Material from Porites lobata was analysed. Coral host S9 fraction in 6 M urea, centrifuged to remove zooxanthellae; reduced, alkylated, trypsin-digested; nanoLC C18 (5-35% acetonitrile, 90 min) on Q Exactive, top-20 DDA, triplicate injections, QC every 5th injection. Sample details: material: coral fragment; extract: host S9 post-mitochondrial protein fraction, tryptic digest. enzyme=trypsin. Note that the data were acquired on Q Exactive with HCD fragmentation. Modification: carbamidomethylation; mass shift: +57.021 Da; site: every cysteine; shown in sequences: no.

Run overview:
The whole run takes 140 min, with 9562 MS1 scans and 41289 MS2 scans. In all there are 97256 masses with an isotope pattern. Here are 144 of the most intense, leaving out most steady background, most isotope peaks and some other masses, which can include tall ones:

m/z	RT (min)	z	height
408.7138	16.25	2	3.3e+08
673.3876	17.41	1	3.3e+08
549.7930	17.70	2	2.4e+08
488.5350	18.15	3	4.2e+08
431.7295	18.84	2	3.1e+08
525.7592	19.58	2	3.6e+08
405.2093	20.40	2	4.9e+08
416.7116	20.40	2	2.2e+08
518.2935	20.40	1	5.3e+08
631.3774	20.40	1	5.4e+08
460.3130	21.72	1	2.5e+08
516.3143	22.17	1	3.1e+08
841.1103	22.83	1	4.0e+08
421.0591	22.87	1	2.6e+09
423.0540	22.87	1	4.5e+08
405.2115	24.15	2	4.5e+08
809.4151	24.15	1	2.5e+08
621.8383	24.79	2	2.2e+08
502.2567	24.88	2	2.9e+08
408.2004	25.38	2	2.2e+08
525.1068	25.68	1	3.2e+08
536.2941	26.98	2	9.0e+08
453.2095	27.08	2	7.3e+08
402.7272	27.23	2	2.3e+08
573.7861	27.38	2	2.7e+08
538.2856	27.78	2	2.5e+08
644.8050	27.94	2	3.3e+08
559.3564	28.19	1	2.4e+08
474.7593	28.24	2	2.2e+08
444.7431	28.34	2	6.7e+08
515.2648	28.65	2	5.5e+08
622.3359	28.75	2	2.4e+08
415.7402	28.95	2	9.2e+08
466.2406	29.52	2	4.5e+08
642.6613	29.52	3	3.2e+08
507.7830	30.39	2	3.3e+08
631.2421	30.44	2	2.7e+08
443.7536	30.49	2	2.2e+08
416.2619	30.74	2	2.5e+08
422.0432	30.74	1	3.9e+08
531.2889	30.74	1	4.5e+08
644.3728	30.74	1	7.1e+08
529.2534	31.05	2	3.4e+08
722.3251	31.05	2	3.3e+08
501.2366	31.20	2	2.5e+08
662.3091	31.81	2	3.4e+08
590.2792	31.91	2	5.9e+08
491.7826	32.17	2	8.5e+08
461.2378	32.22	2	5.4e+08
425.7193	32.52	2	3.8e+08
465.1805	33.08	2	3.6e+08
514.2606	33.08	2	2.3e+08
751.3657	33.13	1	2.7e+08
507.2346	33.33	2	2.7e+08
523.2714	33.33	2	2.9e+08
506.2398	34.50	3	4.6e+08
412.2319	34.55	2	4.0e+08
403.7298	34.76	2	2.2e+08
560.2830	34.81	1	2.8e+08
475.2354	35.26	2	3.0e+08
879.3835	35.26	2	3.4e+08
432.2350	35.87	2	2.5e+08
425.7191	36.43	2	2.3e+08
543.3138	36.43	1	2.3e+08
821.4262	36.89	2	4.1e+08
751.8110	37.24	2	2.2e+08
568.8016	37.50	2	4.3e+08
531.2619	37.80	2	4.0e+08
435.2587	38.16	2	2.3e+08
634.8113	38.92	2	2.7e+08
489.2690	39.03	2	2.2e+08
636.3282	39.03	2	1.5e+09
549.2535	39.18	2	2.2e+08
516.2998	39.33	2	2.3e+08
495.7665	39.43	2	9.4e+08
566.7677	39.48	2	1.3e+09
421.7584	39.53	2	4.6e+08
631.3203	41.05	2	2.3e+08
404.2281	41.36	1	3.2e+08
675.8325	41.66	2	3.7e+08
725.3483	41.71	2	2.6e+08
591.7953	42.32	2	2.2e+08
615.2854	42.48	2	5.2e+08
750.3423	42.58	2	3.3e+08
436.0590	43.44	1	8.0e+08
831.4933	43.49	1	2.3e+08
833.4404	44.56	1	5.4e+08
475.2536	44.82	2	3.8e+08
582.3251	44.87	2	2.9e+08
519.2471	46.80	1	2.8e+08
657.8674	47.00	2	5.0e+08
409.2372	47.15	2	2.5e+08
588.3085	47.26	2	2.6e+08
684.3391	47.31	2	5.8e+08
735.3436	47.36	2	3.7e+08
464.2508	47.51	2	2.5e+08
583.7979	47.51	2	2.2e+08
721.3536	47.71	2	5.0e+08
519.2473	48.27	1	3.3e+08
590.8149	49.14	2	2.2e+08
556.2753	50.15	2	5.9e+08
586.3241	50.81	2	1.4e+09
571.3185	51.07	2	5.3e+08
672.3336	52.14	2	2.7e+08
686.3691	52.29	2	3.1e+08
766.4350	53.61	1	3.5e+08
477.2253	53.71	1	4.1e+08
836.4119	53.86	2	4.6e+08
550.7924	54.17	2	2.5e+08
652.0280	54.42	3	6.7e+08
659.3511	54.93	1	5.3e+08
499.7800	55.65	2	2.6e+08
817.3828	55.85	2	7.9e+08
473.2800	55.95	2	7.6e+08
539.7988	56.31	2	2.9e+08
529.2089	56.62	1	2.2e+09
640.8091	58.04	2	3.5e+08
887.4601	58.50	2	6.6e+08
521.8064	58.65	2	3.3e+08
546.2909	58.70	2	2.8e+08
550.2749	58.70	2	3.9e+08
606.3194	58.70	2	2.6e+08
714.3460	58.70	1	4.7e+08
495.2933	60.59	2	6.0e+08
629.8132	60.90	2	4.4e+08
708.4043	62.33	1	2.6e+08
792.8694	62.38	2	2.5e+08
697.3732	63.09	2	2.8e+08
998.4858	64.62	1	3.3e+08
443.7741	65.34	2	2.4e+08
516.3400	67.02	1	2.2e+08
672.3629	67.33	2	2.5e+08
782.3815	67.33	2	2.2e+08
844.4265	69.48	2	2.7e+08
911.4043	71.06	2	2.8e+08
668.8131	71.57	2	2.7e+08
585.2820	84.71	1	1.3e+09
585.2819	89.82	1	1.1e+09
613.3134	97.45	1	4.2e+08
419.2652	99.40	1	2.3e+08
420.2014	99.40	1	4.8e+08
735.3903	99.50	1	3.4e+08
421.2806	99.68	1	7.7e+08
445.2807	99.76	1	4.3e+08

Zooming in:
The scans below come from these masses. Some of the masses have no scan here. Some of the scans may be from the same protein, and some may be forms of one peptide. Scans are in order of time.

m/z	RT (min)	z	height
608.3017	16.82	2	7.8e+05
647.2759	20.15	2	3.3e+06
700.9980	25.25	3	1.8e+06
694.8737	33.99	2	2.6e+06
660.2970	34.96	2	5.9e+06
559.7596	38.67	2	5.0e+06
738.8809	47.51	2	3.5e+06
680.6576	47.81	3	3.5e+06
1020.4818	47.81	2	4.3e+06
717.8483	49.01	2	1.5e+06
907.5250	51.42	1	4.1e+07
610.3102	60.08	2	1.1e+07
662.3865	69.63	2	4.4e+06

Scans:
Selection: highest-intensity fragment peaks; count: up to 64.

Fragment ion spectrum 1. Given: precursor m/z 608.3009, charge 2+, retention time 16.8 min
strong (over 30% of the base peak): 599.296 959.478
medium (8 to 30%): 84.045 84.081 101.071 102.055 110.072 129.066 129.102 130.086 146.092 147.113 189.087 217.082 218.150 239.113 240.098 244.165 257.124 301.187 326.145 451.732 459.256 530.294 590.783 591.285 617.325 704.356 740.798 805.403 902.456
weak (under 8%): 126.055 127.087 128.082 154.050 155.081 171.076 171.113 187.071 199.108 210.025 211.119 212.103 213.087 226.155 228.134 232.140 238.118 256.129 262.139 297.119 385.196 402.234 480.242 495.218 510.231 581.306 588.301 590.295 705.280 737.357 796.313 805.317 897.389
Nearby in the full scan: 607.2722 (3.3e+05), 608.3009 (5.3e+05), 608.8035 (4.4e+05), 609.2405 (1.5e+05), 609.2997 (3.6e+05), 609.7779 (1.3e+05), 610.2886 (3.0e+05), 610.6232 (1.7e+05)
Peaks accounted for: 599.296 = p-H2O++ | 959.478 = y11 | 189.087 = int(TS) | 244.165 = y2 | 704.356 = y8 | 617.325 = y7 | 451.732 = y10++ | 129.102 = y1-H2O | 147.113 = y1 | 240.098 = b2-NH3 | 239.113 = b2-H2O | 84.045 = imm Q-NH3 | 530.294 = y6 | 101.071 = a1 | 257.124 = b2 | 301.187 = y3 | 902.456 = y10 | 459.256 = y5 | 805.403 = y9 | 129.066 = int(AG) | 84.081 = imm K-NH3 | 130.086 = y1-NH3 | 171.076 = int(TS-H2O) | 297.119 = b3-NH3 | 238.118 = int(GPT-H2O) | 256.129 = int(GPT) | 226.155 = y2-H2O | 199.108 = int(PT) | 171.113 = int(PT-CO) | 155.081 = int(GP) | 495.218 = b5-NH3 | 127.087 = int(GP-CO) | 480.242 = y11++ | 402.234 = y4
Putative peptide: QQGPTSSAGTGPK, confident, 99%

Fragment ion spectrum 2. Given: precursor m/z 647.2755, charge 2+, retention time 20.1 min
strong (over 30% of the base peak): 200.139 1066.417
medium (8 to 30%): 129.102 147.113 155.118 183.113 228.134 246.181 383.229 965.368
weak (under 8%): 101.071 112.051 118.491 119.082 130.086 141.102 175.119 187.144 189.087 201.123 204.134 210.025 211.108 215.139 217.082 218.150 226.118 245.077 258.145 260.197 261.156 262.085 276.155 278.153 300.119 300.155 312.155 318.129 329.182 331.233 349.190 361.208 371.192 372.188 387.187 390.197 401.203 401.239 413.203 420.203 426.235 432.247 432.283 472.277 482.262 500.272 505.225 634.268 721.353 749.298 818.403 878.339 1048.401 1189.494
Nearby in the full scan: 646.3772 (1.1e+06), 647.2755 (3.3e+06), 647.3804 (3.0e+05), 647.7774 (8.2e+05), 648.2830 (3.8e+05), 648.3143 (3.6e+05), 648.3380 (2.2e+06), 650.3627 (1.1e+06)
Peaks accounted for: 200.139 = a2 | 1066.417 = y9 | 228.134 = b2 | 965.368 = y8 | 129.102 = y1-H2O | 147.113 = y1 | 261.156 = y2 | 329.182 = b3 | 215.139 = int(IT) | 749.298 = y6 | 372.188 = y3-H2O | 634.268 = y5 | 187.144 = int(IT-CO) | 505.225 = y4 | 878.339 = y7 | 390.197 = y3 | 318.129 = int(TSE) | 130.086 = y1-NH3 | 300.119 = int(TSE-H2O) | 312.155 = b3-NH3 | 217.082 = int(SE) | 245.077 = int(ED) | 189.087 = int(TS) | 1048.401 = y9-H2O | 211.108 = b2-NH3
Putative peptide: NITSEDEDENK, confident, 99%

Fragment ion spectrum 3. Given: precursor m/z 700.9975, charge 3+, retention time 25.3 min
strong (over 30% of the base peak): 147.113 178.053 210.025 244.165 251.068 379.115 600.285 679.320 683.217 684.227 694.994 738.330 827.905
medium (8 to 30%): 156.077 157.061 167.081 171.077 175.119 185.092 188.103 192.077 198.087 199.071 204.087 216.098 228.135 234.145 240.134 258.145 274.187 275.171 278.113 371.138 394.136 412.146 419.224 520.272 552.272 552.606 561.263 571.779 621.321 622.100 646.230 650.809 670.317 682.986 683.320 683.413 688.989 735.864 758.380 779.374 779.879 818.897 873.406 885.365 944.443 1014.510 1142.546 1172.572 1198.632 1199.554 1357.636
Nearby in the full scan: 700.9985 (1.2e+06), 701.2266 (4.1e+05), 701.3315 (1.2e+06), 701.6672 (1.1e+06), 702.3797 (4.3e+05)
Peaks accounted for: 827.905 = y17++ | 679.320 = y14++ | 694.994 = p-H2O+++ | 600.285 = y12++ | 147.113 = y1 | 735.864 = y15++ | 185.092 = int(SP) | 1357.636 = y14 | 650.809 = y13++ | 216.098 = b2 | 1142.546 = y11 | 670.317 = y14-H2O++ | 571.779 = y11++ | 621.321 = y6 | 873.406 = y8 | 199.071 = b2-NH3 | 758.380 = y7 | 818.897 = y17-H2O++ | 944.443 = y9 | 198.087 = b2-H2O | 258.145 = y2-NH3 | 167.081 = int(SP-H2O) | 779.879 = y16++ isotope | 188.103 = a2 | 520.272 = y5 | 779.374 = y16++ | 275.171 = y2 | 419.224 = y4
Putative peptide: QSGSSPSIGTGPTADHTTGSQK, confident, 99%

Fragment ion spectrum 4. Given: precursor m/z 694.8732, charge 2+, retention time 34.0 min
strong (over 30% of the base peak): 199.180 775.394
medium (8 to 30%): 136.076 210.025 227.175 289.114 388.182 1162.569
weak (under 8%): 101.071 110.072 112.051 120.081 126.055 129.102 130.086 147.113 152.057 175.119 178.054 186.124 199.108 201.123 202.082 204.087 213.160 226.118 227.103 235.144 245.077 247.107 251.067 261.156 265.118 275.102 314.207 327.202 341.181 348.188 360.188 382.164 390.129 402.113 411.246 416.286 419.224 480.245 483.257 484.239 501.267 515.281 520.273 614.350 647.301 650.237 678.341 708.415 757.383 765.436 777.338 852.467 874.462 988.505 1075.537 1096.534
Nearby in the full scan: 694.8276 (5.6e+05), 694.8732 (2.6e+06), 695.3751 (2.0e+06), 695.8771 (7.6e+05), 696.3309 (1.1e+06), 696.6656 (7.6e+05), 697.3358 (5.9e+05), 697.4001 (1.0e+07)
Peaks accounted for: 775.394 = y9 | 199.180 = a2 | 227.175 = b2 | 1162.569 = y13 | 388.182 = int(SSNV) | 289.114 = int(SSN) | 129.102 = y1-H2O | 348.188 = y4 | 874.462 = y10 | 614.350 = b6 | 757.383 = y9-H2O | 314.207 = b3 | 520.273 = y6 | 1075.537 = y12 | 201.123 = int(IS) | 988.505 = y11 | 147.113 = y1 | 678.341 = y8 | 419.224 = y5 | 130.086 = y1-NH3 | 186.124 = y2-H2O | 202.082 = int(SN) | 261.156 = y3 | 515.281 = b5
Putative peptide: LISSNVPGTTASGGK, confident, 99%

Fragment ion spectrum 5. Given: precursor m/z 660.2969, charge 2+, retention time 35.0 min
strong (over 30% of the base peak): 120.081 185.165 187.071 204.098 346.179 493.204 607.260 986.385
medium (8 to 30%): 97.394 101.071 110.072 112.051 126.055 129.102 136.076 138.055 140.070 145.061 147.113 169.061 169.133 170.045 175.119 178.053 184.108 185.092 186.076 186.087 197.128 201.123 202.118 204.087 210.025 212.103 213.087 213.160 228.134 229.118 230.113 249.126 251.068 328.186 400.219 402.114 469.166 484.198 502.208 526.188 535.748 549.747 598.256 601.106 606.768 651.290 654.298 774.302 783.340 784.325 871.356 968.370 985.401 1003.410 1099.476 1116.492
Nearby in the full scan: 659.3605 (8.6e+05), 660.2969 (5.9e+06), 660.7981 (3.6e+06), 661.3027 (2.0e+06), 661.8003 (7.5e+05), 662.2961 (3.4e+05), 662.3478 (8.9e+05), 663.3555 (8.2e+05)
Peaks accounted for: 493.204 = b9-H2O++ | 986.385 = b9-NH3 | 204.098 = y2 | 187.071 = y2-NH3 | 607.260 = b11-NH3++ | 120.081 = imm F | 230.113 = b2 | 212.103 = b2-H2O | 985.401 = b9-H2O | 229.118 = int(DI) | 606.768 = b11-H2O++ | 228.134 = int(IN) | 201.123 = int(DI-CO) | 101.071 = a1 | 1099.476 = b10-NH3 | 202.118 = a2 | 186.087 = y2-H2O | 784.325 = b7-NH3 | 213.087 = b2-NH3 | 1116.492 = b10 | 502.208 = b9++ | 871.356 = b8-NH3 | 654.298 = b6-H2O | 1003.410 = b9 | 651.290 = p-H2O++ | 110.072 = imm H | 469.166 = int(HESD) | 783.340 = b7-H2O | 549.747 = b10-H2O++
Putative peptide: QTFTGHESDINA, leaning, 70%

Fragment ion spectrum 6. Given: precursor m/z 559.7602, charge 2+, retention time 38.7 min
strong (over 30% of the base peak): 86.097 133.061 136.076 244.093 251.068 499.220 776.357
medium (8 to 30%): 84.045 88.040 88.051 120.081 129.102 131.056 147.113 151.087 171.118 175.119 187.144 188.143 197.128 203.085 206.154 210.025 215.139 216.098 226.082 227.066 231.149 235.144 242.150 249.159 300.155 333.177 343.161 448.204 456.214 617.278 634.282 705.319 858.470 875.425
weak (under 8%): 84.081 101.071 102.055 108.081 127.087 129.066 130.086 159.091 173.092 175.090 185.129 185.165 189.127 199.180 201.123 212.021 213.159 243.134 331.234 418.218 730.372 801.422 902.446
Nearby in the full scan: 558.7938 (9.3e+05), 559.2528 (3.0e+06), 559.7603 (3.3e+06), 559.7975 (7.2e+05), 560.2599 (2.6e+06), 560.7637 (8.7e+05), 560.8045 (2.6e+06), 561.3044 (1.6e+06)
Peaks accounted for: 244.093 = b2 | 776.357 = y7 | 875.425 = y8 | 227.066 = b2-NH3 | 705.319 = y6 | 333.177 = y3 | 129.102 = y1-H2O | 147.113 = y1 | 226.082 = b2-H2O | 343.161 = b3 | 88.040 = a1 | 634.282 = y5 | 242.150 = int(VAA) | 448.204 = y4 | 216.098 = a2 | 84.045 = imm E-H2O | 84.081 = imm K-NH3 | 101.071 = imm Q | 102.055 = imm E | 159.091 = imm W | 130.086 = y1-NH3
Putative peptide: DQVAAWDGEK, confident, 99%

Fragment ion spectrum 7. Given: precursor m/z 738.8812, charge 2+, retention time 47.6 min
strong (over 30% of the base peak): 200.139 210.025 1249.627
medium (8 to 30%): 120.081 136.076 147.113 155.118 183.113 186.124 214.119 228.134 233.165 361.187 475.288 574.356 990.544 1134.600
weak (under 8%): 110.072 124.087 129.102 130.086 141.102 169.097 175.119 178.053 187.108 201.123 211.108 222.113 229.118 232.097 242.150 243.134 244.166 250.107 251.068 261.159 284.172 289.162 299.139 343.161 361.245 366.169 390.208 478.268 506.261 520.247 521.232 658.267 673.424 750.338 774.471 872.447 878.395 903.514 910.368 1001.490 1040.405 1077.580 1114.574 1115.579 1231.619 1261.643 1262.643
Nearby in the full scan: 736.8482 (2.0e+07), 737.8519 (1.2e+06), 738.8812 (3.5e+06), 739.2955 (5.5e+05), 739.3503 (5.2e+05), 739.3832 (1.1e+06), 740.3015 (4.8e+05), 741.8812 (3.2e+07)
Peaks accounted for: 200.139 = a2 | 1249.627 = y12 | 186.124 = int(VN-CO) | 228.134 = b2 | 214.119 = int(VN) | 183.113 = int(TV-H2O) | 1134.600 = y11 | 475.288 = y4 | 574.356 = y5 | 147.113 = y1 | 990.544 = y9 | 774.471 = y7 | 129.102 = y1-H2O | 343.161 = b3 | 673.424 = y6 | 903.514 = y8 | 201.123 = int(TV) | 1231.619 = y12-H2O | 130.086 = y1-NH3 | 1077.580 = y10 | 229.118 = int(ID) | 361.245 = y3 | 211.108 = b2-NH3
Putative peptide: NIDGSSETVVNTLK, confident, 99%

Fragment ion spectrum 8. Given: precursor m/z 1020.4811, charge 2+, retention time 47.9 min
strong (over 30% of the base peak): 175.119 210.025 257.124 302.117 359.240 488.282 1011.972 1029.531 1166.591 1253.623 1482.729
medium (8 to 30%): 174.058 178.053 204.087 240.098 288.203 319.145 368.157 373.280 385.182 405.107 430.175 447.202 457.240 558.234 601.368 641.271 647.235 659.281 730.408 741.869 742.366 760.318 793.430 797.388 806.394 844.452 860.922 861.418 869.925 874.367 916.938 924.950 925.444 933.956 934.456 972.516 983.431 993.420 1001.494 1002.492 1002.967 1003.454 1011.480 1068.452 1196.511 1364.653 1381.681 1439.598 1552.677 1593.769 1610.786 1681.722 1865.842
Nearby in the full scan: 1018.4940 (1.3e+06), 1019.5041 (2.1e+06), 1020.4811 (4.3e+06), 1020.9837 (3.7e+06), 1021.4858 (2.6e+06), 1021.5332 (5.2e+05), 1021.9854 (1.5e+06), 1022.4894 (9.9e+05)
Peaks accounted for: 1011.972 = p-NH3++ | 1029.531 = y9 | 1253.623 = y11 | 1166.591 = y10 | 175.119 = y1 | 257.124 = int(QQ) | 359.240 = y3 | 1482.729 = y13 | 302.117 = b2 | 488.282 = y4 | 925.444 = y16-NH3++ | 659.281 = b5 | 1381.681 = y12 | 844.452 = y7 | 1011.480 = p-H2O++ | 601.368 = y5 | 430.175 = b3 | 861.418 = y15-NH3++ | 174.058 = b1 | 558.234 = b4 | 742.366 = y13++ isotope | 993.420 = b8-H2O | 1610.786 = y14 | 797.388 = y14-NH3++ | 741.869 = y13++ | 934.456 = y16++ isotope | 874.367 = b7 | 288.203 = y2 | 1196.511 = b10 | 730.408 = y6 | 641.271 = b5-H2O | 385.182 = int(QQQ) | 1865.842 = b16 | 924.950 = y16-H2O++ | 869.925 = y15++ | 1552.677 = b13 | 933.956 = y16++ | 1681.722 = b14 | 972.516 = y8 | 1593.769 = y14-NH3 | 1439.598 = b12 | 1364.653 = y12-NH3 | 1068.452 = b9 | 860.922 = y15-H2O++
Putative peptide: (+42.01)-MQQQTQSHGQNEIEALR, confident, 99%

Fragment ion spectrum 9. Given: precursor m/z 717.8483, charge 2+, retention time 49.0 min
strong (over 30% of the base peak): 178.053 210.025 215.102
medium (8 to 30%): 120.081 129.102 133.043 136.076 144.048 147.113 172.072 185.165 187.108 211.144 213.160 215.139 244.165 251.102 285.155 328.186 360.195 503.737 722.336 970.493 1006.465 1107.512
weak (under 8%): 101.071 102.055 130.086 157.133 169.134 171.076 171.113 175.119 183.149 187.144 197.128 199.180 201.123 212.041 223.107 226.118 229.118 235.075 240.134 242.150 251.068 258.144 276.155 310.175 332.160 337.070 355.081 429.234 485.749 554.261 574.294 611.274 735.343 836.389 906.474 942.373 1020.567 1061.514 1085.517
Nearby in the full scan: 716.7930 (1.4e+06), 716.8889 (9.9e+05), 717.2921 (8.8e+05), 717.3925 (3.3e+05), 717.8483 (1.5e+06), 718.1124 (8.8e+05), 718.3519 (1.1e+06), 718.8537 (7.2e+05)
Peaks accounted for: 215.102 = b2 | 1006.465 = y8 | 503.737 = y8++ | 187.108 = a2 | 120.081 = imm F | 147.113 = y1 | 133.043 = imm C(cam) | 129.102 = y1-H2O | 244.165 = y2 | 1107.512 = y9 | 328.186 = b3 | 429.234 = b4 | 554.261 = y9++ | 101.071 = imm Q | 130.086 = y1-NH3 | 102.055 = imm E | 310.175 = b3-H2O
Putative peptide: DVITPCQETFPK, fairly confident, 90%

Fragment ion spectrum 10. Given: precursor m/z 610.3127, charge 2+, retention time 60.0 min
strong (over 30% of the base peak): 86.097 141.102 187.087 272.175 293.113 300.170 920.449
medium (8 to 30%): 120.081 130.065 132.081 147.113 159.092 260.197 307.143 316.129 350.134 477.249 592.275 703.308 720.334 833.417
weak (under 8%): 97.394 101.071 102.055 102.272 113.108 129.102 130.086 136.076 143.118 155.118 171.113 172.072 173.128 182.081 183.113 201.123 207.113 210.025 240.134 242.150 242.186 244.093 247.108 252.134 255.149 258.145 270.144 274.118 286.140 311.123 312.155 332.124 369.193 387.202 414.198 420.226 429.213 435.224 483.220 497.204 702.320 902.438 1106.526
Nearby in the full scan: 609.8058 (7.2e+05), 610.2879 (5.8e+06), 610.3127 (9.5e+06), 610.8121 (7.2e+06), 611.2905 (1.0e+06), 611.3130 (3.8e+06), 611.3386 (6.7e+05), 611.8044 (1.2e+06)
Peaks accounted for: 300.170 = b2 | 272.175 = a2 | 86.097 = imm L/I | 920.449 = y8 | 307.143 = y2 | 159.092 = imm W | 477.249 = y4 | 720.334 = y6 | 147.113 = y1 | 833.417 = y7 | 592.275 = y5 | 703.308 = y6-NH3 | 369.193 = b3-H2O | 173.128 = int(SI-CO) | 129.102 = y1-H2O | 387.202 = b3 | 201.123 = int(SI) | 130.086 = y1-NH3 | 274.118 = int(WS) | 183.113 = int(SI-H2O) | 702.320 = y6-H2O | 1106.526 = y9 | 171.113 = int(GI) | 420.226 = y3 | 902.438 = y8-H2O | 244.093 = int(QD) | 414.198 = int(IQDG) | 101.071 = imm Q | 242.150 = int(IQ) | 143.118 = int(GI-CO) | 286.140 = int(DGI)
Putative peptide: LWSIQDGICK, confident, 99%

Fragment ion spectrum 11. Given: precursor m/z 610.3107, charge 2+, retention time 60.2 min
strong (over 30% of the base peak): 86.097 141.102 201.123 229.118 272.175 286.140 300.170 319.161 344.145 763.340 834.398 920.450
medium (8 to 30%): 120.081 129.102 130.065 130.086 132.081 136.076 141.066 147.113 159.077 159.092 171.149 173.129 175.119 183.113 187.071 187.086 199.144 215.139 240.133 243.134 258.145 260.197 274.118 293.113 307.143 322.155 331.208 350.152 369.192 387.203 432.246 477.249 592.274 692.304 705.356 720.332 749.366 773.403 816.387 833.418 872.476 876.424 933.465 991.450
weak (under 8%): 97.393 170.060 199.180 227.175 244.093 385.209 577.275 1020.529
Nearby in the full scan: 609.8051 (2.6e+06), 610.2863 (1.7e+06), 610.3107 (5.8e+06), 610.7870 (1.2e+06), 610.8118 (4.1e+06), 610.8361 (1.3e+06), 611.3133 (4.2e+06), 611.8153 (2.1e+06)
Same precursor as scan 10 and at about the same time. The peaks in common include that scan's b3, y1, y2, y4, y5, y6, y7 and y8.
Peaks accounted for: 86.097 = imm L/I | 920.450 = y8 | 272.175 = a2 | 300.170 = b2 | 159.092 = imm W | 147.113 = y1 | 307.143 = y2 | 129.102 = y1-H2O | 477.249 = y4 | 720.332 = y6 | 387.203 = b3 | 833.418 = y7 | 592.274 = y5 | 130.086 = y1-NH3 | 369.192 = b3-H2O | 816.387 = y7-NH3
Putative peptide: LWSIQDGICK, confident, 99%
Probable co-eluting peptide: ADVVESWIGDK, 2+, precursor 609.80. Ions: 187.071 = b2 | 286.140 = b3 | 319.161 = y3 | 385.209 = b4 | 432.246 = y4 | 705.356 = y6 | 834.398 = y7 | 933.465 = y8

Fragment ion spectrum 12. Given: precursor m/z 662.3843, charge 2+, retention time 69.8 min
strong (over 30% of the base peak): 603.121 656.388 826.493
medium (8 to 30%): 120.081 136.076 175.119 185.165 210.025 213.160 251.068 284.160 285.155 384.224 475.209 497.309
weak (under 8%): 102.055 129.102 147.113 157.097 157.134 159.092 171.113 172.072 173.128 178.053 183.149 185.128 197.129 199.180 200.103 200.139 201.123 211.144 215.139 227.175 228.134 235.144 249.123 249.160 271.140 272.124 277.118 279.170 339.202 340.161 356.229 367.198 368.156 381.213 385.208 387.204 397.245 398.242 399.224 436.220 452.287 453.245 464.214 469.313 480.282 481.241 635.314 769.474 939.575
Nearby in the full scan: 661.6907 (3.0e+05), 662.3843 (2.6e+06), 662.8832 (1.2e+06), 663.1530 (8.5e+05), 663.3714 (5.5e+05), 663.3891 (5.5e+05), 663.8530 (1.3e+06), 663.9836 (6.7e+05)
Peaks accounted for: 656.388 = y5 | 826.493 = y7 | 285.155 = int(NLG) | 175.119 = y1 | 939.575 = y8 | 368.156 = b4-NH3 | 129.102 = a2 | 159.092 = imm W | 271.140 = b3 | 398.242 = int(NLGI) | 481.241 = b5-NH3 | 157.097 = b2 | 769.474 = y6
Putative peptide: VGNNLGIPVWVR, fairly confident, 90%

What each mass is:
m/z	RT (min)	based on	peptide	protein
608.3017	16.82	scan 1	QQGPTSSAGTGPK	Uncharacterized protein (A0ABN8R2P3)
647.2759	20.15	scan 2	NITSEDEDENK	BRO1 domain-containing protein (A0ABN8N7F3)
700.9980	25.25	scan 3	QSGSSPSIGTGPTADHTTGSQK	Uncharacterized protein (A0ABN8R2P3)
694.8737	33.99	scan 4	LISSNVPGTTASGGK	Uncharacterized protein (A0ABN8R2P3)
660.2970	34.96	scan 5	QTFTGHESDINA (uncertain)	G protein beta subunit 1 (A0ABN8MYC0), if the peptide is right
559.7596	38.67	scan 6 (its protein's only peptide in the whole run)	DQVAAWDGEK	Ubiquitin carboxyl-terminal hydrolase (A0ABN8MXB1) (rests on one peptide)
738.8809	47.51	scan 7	NIDGSSETVVNTLK	BRO1 domain-containing protein (A0ABN8N7F3)
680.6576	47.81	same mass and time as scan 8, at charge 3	(+42.01)-MQQQTQSHGQNEIEALR	G protein beta subunit 1 (A0ABN8MYC0)
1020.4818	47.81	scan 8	(+42.01)-MQQQTQSHGQNEIEALR	G protein beta subunit 1 (A0ABN8MYC0)
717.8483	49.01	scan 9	DVITPCQETFPK	Uncharacterized protein (A0ABN8R2P3)
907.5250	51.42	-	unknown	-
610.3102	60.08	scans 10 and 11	LWSIQDGICK	G protein beta subunit 1 (A0ABN8MYC0)
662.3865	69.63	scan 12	VGNNLGIPVWVR	Uncharacterized protein (A0ABN8R2P3)

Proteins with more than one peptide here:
- Scans 1, 3, 4, 9 and 12: 5 peptides of Uncharacterized protein (PLOB_00012722, A0ABN8R2P3). These scans cover residues 752-766, 3455-3467, 3701-3712, 4580-4601 and 8458-8469 of its 9513 residues.
- Scans 2 and 7: 2 peptides of BRO1 domain-containing protein (PLOB_00000631, A0ABN8N7F3). These scans cover residues 47-60 and 126-136 of its 499 residues.
- Scans 8, 10 and 11: 2 peptides of G protein beta subunit 1 (PLOB_00039439, A0ABN8MYC0). These scans cover residues 1-17 and 219-228 of its 349 residues. Scan 5 may belong here too.